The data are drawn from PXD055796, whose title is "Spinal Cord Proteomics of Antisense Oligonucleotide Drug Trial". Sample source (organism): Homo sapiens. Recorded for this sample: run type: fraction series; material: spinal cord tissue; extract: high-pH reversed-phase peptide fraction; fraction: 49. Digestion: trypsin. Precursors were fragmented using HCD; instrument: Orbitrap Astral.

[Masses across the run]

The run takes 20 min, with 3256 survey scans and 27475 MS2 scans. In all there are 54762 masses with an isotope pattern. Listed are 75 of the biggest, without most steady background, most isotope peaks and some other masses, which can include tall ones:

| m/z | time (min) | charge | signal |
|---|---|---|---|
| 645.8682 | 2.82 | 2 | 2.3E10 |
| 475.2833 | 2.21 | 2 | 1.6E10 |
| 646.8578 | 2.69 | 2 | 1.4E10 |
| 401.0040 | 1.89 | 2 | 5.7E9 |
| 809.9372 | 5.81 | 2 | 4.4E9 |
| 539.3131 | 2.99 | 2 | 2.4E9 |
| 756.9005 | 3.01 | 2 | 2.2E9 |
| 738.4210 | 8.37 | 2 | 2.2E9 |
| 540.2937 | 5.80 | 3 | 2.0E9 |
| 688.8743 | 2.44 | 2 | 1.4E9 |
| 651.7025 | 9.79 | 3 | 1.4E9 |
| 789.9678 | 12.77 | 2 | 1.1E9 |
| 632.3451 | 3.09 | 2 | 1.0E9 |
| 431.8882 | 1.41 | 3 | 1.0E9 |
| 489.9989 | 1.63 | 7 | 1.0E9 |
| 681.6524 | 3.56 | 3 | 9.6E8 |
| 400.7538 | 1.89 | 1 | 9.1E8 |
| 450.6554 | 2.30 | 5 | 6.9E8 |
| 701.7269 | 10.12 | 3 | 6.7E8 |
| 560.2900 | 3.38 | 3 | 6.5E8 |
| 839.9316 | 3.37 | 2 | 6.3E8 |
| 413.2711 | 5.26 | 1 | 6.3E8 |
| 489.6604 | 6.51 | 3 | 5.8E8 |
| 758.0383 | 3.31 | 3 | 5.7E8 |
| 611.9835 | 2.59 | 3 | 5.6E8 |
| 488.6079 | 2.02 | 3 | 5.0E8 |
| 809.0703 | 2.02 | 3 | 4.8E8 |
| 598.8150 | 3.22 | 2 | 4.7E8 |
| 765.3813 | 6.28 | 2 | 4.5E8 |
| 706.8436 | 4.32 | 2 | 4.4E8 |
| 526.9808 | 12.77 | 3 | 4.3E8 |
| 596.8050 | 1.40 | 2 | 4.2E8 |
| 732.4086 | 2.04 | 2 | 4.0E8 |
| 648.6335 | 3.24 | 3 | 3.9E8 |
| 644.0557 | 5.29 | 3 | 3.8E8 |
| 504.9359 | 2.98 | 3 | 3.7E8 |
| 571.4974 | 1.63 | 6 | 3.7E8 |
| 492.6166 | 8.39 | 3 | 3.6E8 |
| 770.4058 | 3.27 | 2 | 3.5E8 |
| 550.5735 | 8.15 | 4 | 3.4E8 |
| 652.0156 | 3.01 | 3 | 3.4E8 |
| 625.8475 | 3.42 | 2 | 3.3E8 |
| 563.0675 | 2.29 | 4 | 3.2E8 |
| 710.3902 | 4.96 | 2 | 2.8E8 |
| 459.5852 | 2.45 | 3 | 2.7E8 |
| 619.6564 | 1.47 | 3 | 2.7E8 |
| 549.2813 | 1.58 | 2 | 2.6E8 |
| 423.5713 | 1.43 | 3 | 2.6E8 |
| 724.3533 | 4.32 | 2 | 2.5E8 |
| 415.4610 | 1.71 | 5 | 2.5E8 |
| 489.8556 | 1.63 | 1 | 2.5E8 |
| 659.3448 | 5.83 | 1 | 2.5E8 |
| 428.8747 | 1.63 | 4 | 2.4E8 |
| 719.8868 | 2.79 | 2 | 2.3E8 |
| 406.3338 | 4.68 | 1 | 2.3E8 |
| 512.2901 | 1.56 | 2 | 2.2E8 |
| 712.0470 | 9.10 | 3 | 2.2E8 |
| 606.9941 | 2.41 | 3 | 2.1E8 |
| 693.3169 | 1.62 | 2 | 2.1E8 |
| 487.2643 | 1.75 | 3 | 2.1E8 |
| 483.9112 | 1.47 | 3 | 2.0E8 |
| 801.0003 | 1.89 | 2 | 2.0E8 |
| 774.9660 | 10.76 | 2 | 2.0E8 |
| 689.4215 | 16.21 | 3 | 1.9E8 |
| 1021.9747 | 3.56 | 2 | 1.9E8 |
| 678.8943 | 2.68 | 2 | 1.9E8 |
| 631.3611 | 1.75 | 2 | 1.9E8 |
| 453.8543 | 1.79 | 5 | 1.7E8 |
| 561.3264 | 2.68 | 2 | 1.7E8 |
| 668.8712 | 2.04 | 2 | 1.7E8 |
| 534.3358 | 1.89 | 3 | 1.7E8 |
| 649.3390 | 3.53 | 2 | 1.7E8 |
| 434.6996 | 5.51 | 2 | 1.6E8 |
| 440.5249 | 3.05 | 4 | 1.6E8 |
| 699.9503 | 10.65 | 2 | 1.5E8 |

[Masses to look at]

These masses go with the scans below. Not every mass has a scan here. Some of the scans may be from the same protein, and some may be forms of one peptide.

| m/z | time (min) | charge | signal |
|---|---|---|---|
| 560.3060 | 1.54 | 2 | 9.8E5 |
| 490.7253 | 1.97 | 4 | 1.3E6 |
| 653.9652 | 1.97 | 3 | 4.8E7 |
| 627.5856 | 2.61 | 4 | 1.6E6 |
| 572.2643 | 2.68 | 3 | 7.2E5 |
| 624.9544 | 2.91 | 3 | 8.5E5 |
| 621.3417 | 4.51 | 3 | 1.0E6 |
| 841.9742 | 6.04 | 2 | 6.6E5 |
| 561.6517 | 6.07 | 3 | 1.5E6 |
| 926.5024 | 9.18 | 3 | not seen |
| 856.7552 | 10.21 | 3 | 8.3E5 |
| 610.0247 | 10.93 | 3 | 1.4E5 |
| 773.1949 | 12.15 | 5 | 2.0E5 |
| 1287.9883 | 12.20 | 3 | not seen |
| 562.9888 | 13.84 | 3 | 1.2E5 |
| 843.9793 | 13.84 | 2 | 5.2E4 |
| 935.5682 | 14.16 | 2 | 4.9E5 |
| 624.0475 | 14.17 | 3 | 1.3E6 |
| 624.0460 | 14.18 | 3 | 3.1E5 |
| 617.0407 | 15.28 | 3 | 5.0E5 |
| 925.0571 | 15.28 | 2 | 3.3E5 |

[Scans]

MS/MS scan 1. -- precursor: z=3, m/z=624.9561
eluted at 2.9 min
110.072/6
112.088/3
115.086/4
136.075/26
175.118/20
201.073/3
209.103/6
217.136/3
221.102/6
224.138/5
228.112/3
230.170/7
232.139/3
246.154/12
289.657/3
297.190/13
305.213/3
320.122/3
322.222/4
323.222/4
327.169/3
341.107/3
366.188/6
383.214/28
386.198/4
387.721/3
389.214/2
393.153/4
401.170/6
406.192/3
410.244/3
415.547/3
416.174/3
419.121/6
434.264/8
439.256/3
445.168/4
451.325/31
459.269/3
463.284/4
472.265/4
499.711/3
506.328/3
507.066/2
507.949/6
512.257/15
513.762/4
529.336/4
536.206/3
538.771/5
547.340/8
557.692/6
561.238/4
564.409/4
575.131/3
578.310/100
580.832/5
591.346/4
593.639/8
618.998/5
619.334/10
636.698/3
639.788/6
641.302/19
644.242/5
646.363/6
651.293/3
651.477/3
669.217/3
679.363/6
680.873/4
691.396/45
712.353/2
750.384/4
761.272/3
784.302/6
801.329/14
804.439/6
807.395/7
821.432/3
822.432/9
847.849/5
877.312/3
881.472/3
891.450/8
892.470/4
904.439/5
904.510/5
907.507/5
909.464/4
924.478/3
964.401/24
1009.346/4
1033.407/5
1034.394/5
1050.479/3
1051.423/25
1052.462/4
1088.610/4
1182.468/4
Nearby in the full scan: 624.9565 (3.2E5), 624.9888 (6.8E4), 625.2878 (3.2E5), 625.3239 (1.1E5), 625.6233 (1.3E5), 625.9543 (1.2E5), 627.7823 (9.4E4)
Identified fragments:
175.118,y1
246.154,y2
383.214,y3
512.257,y4
641.302,y5
801.329,y6
401.170,y6++
964.401,y7
1051.423,y8
1182.468,y9
463.284,b2
578.310,b3
691.396,b4
822.432,b5
909.464,b6
366.188,y3-NH3
784.302,y6-NH3
1033.407,y8-H2O
1034.394,y8-NH3
804.439,b5-H2O
891.450,b6-H2O
881.472,a6
209.103,internal HA
419.121,internal C[+57.0215]EE
110.072,Imm-H
112.088,Imm-R-NH3
136.075,Imm-Y
305.213,cleaved tag
Peptide call: [+304.2071]-SADLMSYC[+57.0215]EEHAR
Certainty: almost certain
Protein: Guanine nucleotide-binding protein G(I)/G(S)/G(O) subunit gamma-12 (GNG12, Q9UBI6)

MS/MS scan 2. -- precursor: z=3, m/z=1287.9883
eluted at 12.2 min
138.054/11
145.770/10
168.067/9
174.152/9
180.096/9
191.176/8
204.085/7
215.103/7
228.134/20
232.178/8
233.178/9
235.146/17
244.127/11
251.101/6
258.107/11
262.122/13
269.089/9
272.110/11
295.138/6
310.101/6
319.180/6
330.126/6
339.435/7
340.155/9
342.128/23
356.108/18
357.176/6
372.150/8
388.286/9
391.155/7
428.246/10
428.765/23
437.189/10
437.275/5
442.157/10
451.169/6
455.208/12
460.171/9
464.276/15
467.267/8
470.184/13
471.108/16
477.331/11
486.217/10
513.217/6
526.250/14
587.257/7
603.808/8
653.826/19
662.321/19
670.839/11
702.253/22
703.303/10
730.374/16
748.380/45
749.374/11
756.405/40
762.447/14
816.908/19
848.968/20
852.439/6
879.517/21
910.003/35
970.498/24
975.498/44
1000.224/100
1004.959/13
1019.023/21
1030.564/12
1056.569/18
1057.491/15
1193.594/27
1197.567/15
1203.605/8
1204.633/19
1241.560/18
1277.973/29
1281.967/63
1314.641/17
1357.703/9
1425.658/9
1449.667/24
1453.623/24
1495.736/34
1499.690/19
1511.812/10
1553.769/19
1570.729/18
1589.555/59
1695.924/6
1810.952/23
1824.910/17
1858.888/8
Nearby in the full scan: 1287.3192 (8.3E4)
Identified fragments:
1056.569,y6
1511.812,y11
756.405,y11++
1695.924,y13
1810.952,y14
970.498,y15++
1019.023,y16++
748.380,b4
975.498,b6
1203.605,b8
1314.641,b9-NH3
Peptide call: [+304.2071]-NDVDVQIDQESYLPEDIAGGVEIYNGDRK[+304.2071] with an M+2 precursor
Certainty: highly likely
Protein: V-type proton ATPase subunit E 1 (ATP6V1E1, P36543)

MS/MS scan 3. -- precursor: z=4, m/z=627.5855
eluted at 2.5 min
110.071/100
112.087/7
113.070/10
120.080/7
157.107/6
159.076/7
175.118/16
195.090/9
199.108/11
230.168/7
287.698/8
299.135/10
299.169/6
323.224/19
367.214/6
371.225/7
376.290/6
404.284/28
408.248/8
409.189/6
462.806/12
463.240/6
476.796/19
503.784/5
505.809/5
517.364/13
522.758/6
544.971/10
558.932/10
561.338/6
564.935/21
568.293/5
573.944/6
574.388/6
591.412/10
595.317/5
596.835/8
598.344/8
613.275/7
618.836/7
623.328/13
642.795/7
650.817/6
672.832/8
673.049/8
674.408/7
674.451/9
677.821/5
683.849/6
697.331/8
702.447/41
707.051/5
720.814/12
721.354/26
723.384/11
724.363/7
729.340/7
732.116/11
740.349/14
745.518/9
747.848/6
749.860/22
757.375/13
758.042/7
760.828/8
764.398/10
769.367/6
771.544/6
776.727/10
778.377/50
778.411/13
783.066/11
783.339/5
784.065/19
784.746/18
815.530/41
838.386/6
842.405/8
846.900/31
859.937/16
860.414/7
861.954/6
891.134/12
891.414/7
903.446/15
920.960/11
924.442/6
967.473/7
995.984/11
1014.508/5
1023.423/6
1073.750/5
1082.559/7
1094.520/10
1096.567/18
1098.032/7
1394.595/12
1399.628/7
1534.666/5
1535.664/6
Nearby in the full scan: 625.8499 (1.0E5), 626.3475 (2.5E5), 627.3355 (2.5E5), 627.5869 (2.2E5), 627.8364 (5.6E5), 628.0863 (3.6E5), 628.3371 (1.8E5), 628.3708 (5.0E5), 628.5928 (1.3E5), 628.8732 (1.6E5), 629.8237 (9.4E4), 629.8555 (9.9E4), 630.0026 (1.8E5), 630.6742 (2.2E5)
Identified fragments: no ion series assigned
Peptide call: no peptide assigned

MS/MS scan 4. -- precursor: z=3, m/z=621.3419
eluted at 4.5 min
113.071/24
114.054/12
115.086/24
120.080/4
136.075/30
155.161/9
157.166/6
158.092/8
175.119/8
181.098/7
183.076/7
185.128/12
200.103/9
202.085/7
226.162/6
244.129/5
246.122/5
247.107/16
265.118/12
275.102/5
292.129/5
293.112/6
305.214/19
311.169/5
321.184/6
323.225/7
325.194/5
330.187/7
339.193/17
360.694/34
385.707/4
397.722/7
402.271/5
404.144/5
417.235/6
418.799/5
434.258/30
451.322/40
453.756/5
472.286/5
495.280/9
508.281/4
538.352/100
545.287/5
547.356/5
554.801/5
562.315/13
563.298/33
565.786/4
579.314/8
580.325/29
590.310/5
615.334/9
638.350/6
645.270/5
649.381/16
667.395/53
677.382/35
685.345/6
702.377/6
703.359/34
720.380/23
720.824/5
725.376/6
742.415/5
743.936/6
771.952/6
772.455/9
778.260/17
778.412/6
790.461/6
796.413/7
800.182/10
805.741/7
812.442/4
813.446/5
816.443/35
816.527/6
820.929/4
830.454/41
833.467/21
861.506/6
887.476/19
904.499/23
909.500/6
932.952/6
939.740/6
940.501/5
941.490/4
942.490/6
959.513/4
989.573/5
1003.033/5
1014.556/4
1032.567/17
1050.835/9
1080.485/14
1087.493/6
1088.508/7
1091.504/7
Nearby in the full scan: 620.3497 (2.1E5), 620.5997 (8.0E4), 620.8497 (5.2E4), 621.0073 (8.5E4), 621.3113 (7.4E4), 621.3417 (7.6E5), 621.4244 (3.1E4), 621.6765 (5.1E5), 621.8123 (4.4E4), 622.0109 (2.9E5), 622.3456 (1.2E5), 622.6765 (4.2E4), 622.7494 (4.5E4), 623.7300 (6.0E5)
Identified fragments:
451.322,y1
226.162,y1++
538.352,y2
667.395,y3
830.454,y4
434.258,b1
563.298,b2
720.380,b3
360.694,b3++
833.467,b4
417.235,b4++
904.499,b5
1032.567,b6
649.381,y3-H2O
325.194,y3-H2O++
812.442,y4-H2O
813.446,y4-NH3
940.501,y5-H2O
941.490,y5-NH3
545.287,b2-H2O
702.377,b3-H2O
703.359,b3-NH3
816.443,b4-NH3
887.476,b5-NH3
1014.556,b6-H2O
508.281,b6-NH3++
615.334,p-H2O+++
185.128,internal LA
200.103,internal AQ
265.118,internal YE-CO
275.102,internal YE-H2O
292.129,internal QY
293.112,internal YE
136.075,Imm-Y
305.214,cleaved tag
Peptide call: [+304.2071]-EER[+0.9840]LAQYESK[+304.2071]
Certainty: highly likely
Protein: Elongation factor 1-beta (EEF1B2, P24534)

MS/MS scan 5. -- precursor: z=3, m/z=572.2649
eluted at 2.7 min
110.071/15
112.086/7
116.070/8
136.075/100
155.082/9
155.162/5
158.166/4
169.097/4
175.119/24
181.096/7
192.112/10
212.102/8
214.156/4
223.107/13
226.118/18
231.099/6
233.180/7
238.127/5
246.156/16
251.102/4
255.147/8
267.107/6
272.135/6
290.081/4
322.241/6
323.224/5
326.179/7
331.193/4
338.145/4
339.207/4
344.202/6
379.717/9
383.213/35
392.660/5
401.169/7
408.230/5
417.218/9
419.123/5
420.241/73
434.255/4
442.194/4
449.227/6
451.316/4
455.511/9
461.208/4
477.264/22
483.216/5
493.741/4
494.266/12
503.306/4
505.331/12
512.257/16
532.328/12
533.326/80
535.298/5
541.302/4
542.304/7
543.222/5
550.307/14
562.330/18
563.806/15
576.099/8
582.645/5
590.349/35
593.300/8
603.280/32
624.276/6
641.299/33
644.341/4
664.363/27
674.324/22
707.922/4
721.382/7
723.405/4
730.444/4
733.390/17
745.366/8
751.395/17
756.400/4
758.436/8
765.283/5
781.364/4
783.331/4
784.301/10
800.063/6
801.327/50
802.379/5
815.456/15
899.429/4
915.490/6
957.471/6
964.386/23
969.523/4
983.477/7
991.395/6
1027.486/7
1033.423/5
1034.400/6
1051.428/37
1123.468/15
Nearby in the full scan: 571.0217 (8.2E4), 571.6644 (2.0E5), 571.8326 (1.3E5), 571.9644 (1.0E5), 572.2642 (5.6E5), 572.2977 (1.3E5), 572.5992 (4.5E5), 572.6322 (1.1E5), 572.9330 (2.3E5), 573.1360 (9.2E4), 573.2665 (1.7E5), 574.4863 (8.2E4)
Relative to scan 1, the neutral mass is about 158.07 Da lighter. The peaks in common include scan 1's y2, y3, y4, y5, y6, y6++, y7 and y8. Moved by the same mass: scan 1's b3 to 420.241 (b1 here), b4 to 533.326 (b2 here), b5 to 664.363 (b3 here), b6 to 751.395 (b4 here).
Identified fragments:
175.119,y1
246.156,y2
383.213,y3
192.112,y3++
512.257,y4
641.299,y5
801.327,y6
401.169,y6++
964.386,y7
1051.428,y8
420.241,b1
533.326,b2
664.363,b3
751.395,b4
624.276,y5-NH3
783.331,y6-H2O
784.301,y6-NH3
392.660,y6-NH3++
1033.423,y8-H2O
1034.400,y8-NH3
733.390,b4-H2O
505.331,a2
723.405,a4
223.107,internal SY-CO
251.102,internal SY
267.107,internal EH
290.081,internal C[+57.0215]E
338.145,internal EHA
419.123,internal C[+57.0215]EE
110.071,Imm-H
112.086,Imm-R-NH3
136.075,Imm-Y
Peptide call: [+304.2071]-DLMSYC[+57.0215]EEHAR
Certainty: almost certain
Protein: Guanine nucleotide-binding protein G(I)/G(S)/G(O) subunit gamma-12 (GNG12, Q9UBI6)

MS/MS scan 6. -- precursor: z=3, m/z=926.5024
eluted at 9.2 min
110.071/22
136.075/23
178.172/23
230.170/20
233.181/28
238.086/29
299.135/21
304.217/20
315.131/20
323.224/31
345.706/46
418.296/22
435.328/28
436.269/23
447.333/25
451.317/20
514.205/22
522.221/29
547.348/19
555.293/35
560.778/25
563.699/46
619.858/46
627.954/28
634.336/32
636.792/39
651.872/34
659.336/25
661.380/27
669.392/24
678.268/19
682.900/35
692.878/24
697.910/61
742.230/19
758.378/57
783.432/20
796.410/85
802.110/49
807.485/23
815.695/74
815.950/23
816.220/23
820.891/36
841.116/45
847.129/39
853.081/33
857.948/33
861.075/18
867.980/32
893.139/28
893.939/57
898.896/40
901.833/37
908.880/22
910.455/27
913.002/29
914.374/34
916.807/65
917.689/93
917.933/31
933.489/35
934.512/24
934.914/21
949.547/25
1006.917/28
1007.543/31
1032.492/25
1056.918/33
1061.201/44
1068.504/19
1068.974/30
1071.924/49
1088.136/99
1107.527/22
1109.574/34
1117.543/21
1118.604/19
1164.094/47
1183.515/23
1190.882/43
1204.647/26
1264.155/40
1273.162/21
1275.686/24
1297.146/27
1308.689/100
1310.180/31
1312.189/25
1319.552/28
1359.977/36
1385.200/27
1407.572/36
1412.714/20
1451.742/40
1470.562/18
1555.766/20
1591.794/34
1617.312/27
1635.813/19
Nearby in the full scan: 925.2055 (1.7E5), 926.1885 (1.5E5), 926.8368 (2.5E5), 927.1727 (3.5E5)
Identified fragments: no ion series assigned
Peptide call: no peptide assigned

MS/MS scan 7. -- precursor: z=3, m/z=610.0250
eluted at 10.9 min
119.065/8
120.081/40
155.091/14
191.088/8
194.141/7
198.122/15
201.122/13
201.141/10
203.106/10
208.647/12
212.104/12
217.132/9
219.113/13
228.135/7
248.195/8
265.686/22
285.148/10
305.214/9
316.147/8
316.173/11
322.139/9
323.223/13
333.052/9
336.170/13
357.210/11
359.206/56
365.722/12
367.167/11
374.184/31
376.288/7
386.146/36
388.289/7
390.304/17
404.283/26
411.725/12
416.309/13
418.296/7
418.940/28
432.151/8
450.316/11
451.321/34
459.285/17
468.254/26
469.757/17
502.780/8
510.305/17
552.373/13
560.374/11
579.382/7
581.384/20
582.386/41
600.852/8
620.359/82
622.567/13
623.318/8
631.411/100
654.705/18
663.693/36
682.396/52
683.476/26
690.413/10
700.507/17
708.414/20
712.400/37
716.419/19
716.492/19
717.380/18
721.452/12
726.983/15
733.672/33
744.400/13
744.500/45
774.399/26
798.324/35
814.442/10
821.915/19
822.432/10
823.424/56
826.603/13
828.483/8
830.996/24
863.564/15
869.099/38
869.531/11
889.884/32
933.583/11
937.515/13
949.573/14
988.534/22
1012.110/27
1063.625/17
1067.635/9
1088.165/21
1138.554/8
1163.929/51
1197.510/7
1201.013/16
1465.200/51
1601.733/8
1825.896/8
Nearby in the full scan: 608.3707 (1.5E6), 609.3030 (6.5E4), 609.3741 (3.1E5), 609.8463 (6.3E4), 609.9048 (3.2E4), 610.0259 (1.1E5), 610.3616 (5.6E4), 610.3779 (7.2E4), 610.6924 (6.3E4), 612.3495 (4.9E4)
Identified fragments:
451.321,y1
552.373,y2
712.400,y3
937.515,y5
418.296,b1
631.411,b3
744.500,b4
822.432,y4-H2O
823.424,y4-NH3
411.725,y4-H2O++
390.304,a1
120.081,Imm-F
305.214,cleaved tag
Peptide call: [+304.2071]-IVNLFPQC[+57.0215]TK[+304.2071]
Certainty: almost certain
Protein: Secernin-3 (SCRN3, Q0VDG4)

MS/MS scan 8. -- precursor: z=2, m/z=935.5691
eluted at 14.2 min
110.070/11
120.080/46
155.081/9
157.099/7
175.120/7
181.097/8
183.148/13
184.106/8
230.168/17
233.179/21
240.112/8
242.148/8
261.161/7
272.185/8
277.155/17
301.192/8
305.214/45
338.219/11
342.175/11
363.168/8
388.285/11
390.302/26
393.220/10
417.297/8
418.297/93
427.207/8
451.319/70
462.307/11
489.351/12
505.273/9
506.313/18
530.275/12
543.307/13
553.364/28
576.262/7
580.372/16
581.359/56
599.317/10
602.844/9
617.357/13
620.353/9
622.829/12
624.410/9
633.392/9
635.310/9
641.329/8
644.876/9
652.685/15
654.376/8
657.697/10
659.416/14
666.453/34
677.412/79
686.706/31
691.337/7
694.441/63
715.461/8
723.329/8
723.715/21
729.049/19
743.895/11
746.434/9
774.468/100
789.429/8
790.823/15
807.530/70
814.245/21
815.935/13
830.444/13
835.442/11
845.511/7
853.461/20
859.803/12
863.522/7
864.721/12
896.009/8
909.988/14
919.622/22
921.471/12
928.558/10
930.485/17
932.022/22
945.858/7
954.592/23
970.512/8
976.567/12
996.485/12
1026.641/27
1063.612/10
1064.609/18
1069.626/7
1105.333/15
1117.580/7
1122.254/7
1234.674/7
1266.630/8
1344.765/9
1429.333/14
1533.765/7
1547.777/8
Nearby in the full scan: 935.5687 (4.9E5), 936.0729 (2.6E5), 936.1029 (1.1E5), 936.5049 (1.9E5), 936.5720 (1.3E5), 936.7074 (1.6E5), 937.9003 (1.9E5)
Identified fragments:
451.319,y1
580.372,y2
677.412,y3
774.468,y4
845.511,y5
1063.612,y7
418.297,b1
581.359,b2
694.441,b3
807.530,b4
954.592,b5
659.416,y3-H2O
390.302,a1
553.364,a2
666.453,a3
261.161,internal LF
277.155,internal YI
120.080,Imm-F
305.214,cleaved tag
Peptide call: [+304.2071]-LYILFAAPPEK[+304.2071]
Certainty: almost certain
Protein: Leucine--tRNA ligase, mitochondrial (LARS2, Q15031)

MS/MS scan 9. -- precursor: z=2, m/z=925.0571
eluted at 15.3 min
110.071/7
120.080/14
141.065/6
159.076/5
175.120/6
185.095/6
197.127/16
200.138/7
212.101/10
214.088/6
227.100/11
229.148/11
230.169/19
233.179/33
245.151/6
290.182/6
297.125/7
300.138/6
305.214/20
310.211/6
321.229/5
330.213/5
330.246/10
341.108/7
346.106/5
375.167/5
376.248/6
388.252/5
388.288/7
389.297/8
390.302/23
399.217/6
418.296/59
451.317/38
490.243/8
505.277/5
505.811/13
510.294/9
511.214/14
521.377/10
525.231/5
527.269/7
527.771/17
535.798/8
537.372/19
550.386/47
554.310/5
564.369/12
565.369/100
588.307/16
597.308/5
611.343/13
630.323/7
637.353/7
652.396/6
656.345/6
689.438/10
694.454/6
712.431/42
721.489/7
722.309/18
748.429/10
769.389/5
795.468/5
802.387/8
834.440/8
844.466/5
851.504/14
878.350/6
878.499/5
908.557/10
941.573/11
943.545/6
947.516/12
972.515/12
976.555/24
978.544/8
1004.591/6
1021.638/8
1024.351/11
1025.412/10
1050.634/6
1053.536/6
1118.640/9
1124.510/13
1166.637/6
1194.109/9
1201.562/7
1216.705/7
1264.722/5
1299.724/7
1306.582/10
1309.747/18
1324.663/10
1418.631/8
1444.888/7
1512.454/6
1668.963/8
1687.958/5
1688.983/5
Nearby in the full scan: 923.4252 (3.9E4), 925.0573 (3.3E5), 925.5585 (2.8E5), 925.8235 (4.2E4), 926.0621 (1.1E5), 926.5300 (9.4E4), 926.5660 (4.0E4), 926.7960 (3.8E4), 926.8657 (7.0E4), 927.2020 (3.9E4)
Identified fragments:
451.317,y1
550.386,y2
941.573,y5
418.296,b1
565.369,b2
712.431,b3
908.557,b5
1021.638,b6
1299.724,b8
390.302,a1
537.372,a2
310.211,internal PVI
120.080,Imm-F
305.214,cleaved tag
Peptide call: [+304.2071]-LFFPVIYDVK[+304.2071]
Certainty: almost certain
Protein: CCR4-NOT transcription complex subunit 7 (CNOT7, Q9UIV1)

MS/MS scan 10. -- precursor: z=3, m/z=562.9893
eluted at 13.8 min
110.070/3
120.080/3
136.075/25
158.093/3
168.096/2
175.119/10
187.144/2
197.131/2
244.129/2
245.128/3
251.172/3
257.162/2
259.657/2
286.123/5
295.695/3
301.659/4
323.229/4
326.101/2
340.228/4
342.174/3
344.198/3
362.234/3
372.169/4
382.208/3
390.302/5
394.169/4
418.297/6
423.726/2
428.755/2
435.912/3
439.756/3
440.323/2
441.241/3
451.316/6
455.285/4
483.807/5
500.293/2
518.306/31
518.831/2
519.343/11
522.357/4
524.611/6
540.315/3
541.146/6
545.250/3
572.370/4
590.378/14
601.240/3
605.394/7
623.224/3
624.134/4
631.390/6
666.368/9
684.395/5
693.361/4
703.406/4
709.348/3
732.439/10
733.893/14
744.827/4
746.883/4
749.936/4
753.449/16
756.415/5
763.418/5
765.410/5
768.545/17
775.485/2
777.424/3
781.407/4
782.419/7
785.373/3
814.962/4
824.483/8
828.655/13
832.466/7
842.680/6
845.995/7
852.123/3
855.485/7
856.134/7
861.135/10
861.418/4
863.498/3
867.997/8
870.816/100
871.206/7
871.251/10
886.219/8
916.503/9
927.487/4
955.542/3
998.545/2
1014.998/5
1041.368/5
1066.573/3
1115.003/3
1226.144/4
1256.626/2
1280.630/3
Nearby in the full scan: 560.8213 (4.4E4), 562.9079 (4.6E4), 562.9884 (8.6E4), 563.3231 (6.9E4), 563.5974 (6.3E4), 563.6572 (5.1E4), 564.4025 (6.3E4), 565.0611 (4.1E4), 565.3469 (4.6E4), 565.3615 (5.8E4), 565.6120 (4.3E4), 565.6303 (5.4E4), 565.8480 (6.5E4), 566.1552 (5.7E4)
Identified fragments:
175.119,y1
518.306,y4
259.657,y4++
631.390,y5
732.439,y6
418.297,b1
519.343,b2
590.378,b3
753.449,b4
824.483,b5
158.093,y1-NH3
257.162,y2-NH3
500.293,y4-H2O
423.726,y7-NH3++
916.503,y8-H2O
572.370,b3-H2O
390.302,a1
344.198,internal PFV
120.080,Imm-F
136.075,Imm-Y
Peptide call: [+304.2071]-LTAYAMTIPFVR
Certainty: almost certain
Protein: Trifunctional enzyme subunit alpha, mitochondrial (HADHA, P40939)

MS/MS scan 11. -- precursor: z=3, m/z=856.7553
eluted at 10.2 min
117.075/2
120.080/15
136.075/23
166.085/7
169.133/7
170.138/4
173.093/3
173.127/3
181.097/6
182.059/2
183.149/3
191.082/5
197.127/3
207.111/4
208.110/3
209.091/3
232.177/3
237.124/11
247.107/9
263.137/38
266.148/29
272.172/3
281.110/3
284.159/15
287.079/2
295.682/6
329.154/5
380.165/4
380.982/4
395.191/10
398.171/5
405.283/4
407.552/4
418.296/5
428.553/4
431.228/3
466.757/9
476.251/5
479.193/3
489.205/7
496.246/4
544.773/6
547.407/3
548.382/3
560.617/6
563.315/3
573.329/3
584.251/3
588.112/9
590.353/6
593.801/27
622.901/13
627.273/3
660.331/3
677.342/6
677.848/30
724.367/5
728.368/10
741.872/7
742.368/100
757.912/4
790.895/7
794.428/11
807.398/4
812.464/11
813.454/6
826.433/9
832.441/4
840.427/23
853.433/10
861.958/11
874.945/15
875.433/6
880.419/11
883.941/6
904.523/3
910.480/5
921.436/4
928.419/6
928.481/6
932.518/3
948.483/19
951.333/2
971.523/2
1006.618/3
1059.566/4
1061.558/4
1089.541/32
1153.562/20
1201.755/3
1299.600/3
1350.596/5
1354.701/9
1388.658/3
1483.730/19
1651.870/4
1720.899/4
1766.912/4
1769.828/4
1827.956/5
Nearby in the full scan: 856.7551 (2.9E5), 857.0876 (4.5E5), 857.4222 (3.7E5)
Identified fragments:
166.085,y1
263.137,y2
590.353,b2
295.682,b2++
1089.541,b7
593.801,b8++
1354.701,b10
677.848,b10++
1483.730,b11
742.368,b11++
790.895,b12++
840.427,b13++
883.941,b14++
1153.562,b18++
573.329,b2-NH3
813.454,b5-H2O
874.945,b14-H2O++
875.433,b14-NH3++
948.483,b15-H2O++
169.133,internal PV-CO
197.127,internal PV
266.148,internal PPA
284.159,internal PVS
395.191,internal EPPA
398.171,internal SFY
431.228,internal PVSF
120.080,Imm-F
136.075,Imm-Y
Peptide call: [+304.2071]-ERPGSEEPPAEPVSFYTQPF
Certainty: almost certain
Protein: Aminopeptidase B (RNPEP, Q9H4A4)

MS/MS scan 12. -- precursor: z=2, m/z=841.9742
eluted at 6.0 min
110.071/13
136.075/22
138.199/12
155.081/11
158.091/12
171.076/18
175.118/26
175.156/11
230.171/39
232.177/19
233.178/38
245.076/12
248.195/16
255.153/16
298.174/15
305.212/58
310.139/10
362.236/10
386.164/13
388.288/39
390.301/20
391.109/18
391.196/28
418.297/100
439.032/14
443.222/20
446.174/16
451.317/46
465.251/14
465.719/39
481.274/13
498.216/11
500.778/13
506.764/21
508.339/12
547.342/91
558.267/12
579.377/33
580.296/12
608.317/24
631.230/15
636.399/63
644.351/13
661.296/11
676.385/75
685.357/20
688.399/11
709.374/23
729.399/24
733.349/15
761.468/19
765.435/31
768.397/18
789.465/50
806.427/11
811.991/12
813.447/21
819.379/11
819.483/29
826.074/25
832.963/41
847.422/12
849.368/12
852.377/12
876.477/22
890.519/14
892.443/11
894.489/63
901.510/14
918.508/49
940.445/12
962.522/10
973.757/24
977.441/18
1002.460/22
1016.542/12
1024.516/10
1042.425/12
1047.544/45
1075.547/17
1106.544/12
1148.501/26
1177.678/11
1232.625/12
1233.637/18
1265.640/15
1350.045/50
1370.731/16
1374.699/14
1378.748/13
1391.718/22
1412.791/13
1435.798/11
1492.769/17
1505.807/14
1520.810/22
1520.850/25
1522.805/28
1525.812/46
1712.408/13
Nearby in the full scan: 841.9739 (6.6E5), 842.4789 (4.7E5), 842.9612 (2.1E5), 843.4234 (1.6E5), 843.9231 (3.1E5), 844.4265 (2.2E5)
Identified fragments:
451.317,y1
579.377,y2
636.399,y3
765.435,y4
894.489,y5
1265.640,y8
418.297,b1
547.342,b2
676.385,b3
789.465,b4
918.508,b5
1047.544,b6
1232.625,b8
876.477,y5-H2O
390.301,a1
761.468,a4
832.963,p-H2O++
305.212,cleaved tag
1233.637,b8 13C
Peptide call: [+304.2071]-LEELEEGQK[+304.2071]
Certainty: almost certain
Protein: Ubiquitin-conjugating enzyme E2 variant 1 (UBE2V1, Q13404) (or a close relative)

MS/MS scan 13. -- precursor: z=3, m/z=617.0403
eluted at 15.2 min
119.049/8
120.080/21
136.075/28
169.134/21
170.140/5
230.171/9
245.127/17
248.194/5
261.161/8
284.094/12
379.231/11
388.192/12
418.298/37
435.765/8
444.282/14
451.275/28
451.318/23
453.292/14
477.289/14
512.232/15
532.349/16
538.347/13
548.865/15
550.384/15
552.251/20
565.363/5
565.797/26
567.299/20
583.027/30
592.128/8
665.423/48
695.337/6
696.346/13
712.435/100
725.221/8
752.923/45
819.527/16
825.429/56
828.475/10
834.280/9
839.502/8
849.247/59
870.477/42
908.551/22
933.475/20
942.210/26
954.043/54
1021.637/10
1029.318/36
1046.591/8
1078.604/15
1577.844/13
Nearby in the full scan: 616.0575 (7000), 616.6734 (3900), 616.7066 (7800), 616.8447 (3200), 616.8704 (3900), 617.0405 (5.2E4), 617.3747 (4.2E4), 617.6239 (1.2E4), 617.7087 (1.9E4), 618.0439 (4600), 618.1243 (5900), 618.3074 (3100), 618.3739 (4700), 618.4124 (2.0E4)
The same neutral mass as scan 9, in a different charge state and at about the same time. The peaks in common include scan 9's b1, b2, b3, b5, b6, y1 and y2.
Identified fragments:
451.318,y1
550.384,y2
665.423,y3
828.475,y4
418.298,b1
565.363,b2
712.435,b3
908.551,b5
1021.637,b6
120.080,Imm-F
136.075,Imm-Y
Peptide call: [+304.2071]-LFFPVIYDVK[+304.2071]
Certainty: almost certain
Protein: CCR4-NOT transcription complex subunit 7 (CNOT7, Q9UIV1)

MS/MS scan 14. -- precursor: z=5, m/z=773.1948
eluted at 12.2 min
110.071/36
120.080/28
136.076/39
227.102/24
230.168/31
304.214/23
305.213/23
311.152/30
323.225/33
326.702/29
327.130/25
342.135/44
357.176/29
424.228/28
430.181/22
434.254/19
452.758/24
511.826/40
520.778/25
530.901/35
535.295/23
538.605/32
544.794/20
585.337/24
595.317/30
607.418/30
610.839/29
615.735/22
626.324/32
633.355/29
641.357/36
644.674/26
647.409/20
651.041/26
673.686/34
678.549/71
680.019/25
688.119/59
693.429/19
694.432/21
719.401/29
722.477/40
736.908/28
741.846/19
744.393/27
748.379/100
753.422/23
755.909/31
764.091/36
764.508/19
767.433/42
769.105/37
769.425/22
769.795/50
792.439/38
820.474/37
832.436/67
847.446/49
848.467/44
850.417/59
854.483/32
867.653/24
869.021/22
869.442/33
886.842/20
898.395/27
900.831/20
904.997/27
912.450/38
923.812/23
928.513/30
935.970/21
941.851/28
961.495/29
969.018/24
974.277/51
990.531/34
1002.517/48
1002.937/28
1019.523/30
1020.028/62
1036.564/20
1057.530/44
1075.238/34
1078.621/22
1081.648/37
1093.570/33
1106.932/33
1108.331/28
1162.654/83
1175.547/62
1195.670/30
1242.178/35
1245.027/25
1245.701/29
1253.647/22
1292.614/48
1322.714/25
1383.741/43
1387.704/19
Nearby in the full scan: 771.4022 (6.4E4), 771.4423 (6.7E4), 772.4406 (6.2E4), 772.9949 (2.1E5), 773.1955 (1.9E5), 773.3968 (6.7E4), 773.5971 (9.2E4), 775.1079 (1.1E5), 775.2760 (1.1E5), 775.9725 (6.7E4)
Identified fragments:
607.418,y2
304.214,y2++
585.337,y7++
848.467,y13++
633.355,b3
748.379,b4
847.446,b5
719.401,y10-NH3++
961.495,y15-H2O++
136.076,Imm-Y
305.213,cleaved tag
Peptide call: [+304.2071]-NDVDVQIDQESYLPEDIAGGVEIYNGDRK[+304.2071] with an M+2 precursor
Certainty: about even
Protein: V-type proton ATPase subunit E 1 (ATP6V1E1, P36543), if the peptide is right

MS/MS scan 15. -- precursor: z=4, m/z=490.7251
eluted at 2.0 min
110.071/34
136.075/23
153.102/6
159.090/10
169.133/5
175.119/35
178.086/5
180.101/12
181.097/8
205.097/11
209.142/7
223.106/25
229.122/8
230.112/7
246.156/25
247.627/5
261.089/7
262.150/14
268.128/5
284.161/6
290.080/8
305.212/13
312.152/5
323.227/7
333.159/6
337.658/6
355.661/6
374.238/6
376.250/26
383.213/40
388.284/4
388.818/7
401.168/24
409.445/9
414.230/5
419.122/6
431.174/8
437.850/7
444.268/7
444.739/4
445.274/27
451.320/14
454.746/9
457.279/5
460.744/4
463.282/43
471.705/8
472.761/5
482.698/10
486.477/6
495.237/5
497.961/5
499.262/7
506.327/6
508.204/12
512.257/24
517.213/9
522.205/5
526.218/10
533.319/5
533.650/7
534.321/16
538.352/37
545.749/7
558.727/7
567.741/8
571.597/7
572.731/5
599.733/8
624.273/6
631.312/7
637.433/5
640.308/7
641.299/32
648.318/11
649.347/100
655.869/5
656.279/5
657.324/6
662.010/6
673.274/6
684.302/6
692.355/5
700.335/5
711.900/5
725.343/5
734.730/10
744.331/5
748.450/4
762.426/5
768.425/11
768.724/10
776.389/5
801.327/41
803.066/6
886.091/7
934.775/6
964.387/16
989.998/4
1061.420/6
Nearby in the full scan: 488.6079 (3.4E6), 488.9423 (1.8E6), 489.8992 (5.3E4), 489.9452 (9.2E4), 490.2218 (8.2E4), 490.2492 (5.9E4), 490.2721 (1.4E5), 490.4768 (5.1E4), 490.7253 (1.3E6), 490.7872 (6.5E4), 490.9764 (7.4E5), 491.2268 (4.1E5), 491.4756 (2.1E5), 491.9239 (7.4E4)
Against scan 1, this peptide measures about 87.02 Da heavier. Shared peaks include scan 1's y1, y2, y3, y4, y5, y6, y6++ and y7.
Identified fragments:
175.119,y1
246.156,y2
383.213,y3
512.257,y4
641.299,y5
801.327,y6
401.168,y6++
964.387,y7
482.698,y7++
526.218,y8++
599.733,y9++
656.279,y10++
437.850,y10+++
376.250,b1
463.282,b2
534.321,b3
649.347,b4
762.426,b5
247.627,y4-H2O++
624.273,y5-NH3
517.213,y8-H2O++
445.274,b2-H2O
506.327,a3
290.080,internal C[+57.0215]E
419.122,internal C[+57.0215]EE
110.071,Imm-H
136.075,Imm-Y
305.212,cleaved tag
Peptide call: [+304.2071]-ASADLM[+15.9949]SYC[+57.0215]EEHAR
Certainty: almost certain
Protein: Guanine nucleotide-binding protein G(I)/G(S)/G(O) subunit gamma-12 (GNG12, Q9UBI6)

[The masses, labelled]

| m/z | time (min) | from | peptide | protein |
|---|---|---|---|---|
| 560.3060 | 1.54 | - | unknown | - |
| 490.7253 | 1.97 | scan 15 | [+304.2071]-ASADLM[+15.9949]SYC[+57.0215]EEHAR | GNG12 |
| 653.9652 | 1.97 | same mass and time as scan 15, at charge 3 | [+304.2071]-ASADLM[+15.9949]SYC[+57.0215]EEHAR | GNG12 |
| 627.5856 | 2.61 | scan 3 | unknown | - |
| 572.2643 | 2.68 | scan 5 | [+304.2071]-DLMSYC[+57.0215]EEHAR | GNG12 |
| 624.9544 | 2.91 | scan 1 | [+304.2071]-SADLMSYC[+57.0215]EEHAR | GNG12 |
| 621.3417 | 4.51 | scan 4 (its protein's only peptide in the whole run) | [+304.2071]-EER[+0.9840]LAQYESK[+304.2071] | EEF1B2 (rests on one peptide) |
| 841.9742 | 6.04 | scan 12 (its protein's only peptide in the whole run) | [+304.2071]-LEELEEGQK[+304.2071] | UBE2V1 (or a close relative) (rests on one peptide) |
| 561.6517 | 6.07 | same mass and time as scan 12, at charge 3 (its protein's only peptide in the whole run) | [+304.2071]-LEELEEGQK[+304.2071] | UBE2V1 (or a close relative) (rests on one peptide) |
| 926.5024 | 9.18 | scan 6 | unknown | - |
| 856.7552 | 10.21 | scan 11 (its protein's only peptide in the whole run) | [+304.2071]-ERPGSEEPPAEPVSFYTQPF | RNPEP (rests on one peptide) |
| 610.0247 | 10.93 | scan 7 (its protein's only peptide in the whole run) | [+304.2071]-IVNLFPQC[+57.0215]TK[+304.2071] | SCRN3 (rests on one peptide) |
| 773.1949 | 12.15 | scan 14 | [+304.2071]-NDVDVQIDQESYLPEDIAGGVEIYNGDRK[+304.2071] with an M+2 precursor (uncertain) | ATP6V1E1, if the peptide is right |
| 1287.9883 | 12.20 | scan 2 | [+304.2071]-NDVDVQIDQESYLPEDIAGGVEIYNGDRK[+304.2071] with an M+2 precursor | ATP6V1E1 |
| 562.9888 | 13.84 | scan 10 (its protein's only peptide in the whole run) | [+304.2071]-LTAYAMTIPFVR | HADHA (rests on one peptide) |
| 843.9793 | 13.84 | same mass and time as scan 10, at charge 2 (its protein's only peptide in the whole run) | [+304.2071]-LTAYAMTIPFVR | HADHA (rests on one peptide) |
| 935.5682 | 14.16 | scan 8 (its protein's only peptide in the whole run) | [+304.2071]-LYILFAAPPEK[+304.2071] | LARS2 (rests on one peptide) |
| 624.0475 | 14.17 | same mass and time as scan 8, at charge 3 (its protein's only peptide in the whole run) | [+304.2071]-LYILFAAPPEK[+304.2071] | LARS2 (rests on one peptide) |
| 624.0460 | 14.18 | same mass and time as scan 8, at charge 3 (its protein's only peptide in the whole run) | [+304.2071]-LYILFAAPPEK[+304.2071] | LARS2 (rests on one peptide) |
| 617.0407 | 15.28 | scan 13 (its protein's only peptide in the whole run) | [+304.2071]-LFFPVIYDVK[+304.2071] | CNOT7 (rests on one peptide) |
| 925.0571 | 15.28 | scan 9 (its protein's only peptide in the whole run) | [+304.2071]-LFFPVIYDVK[+304.2071] | CNOT7 (rests on one peptide) |

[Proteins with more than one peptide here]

- Scans 1, 5 and 15: 3 peptides of Guanine nucleotide-binding protein G(I)/G(S)/G(O) subunit gamma-12 (GNG12, Q9UBI6). These scans cover residues 35-48 of its 72 residues.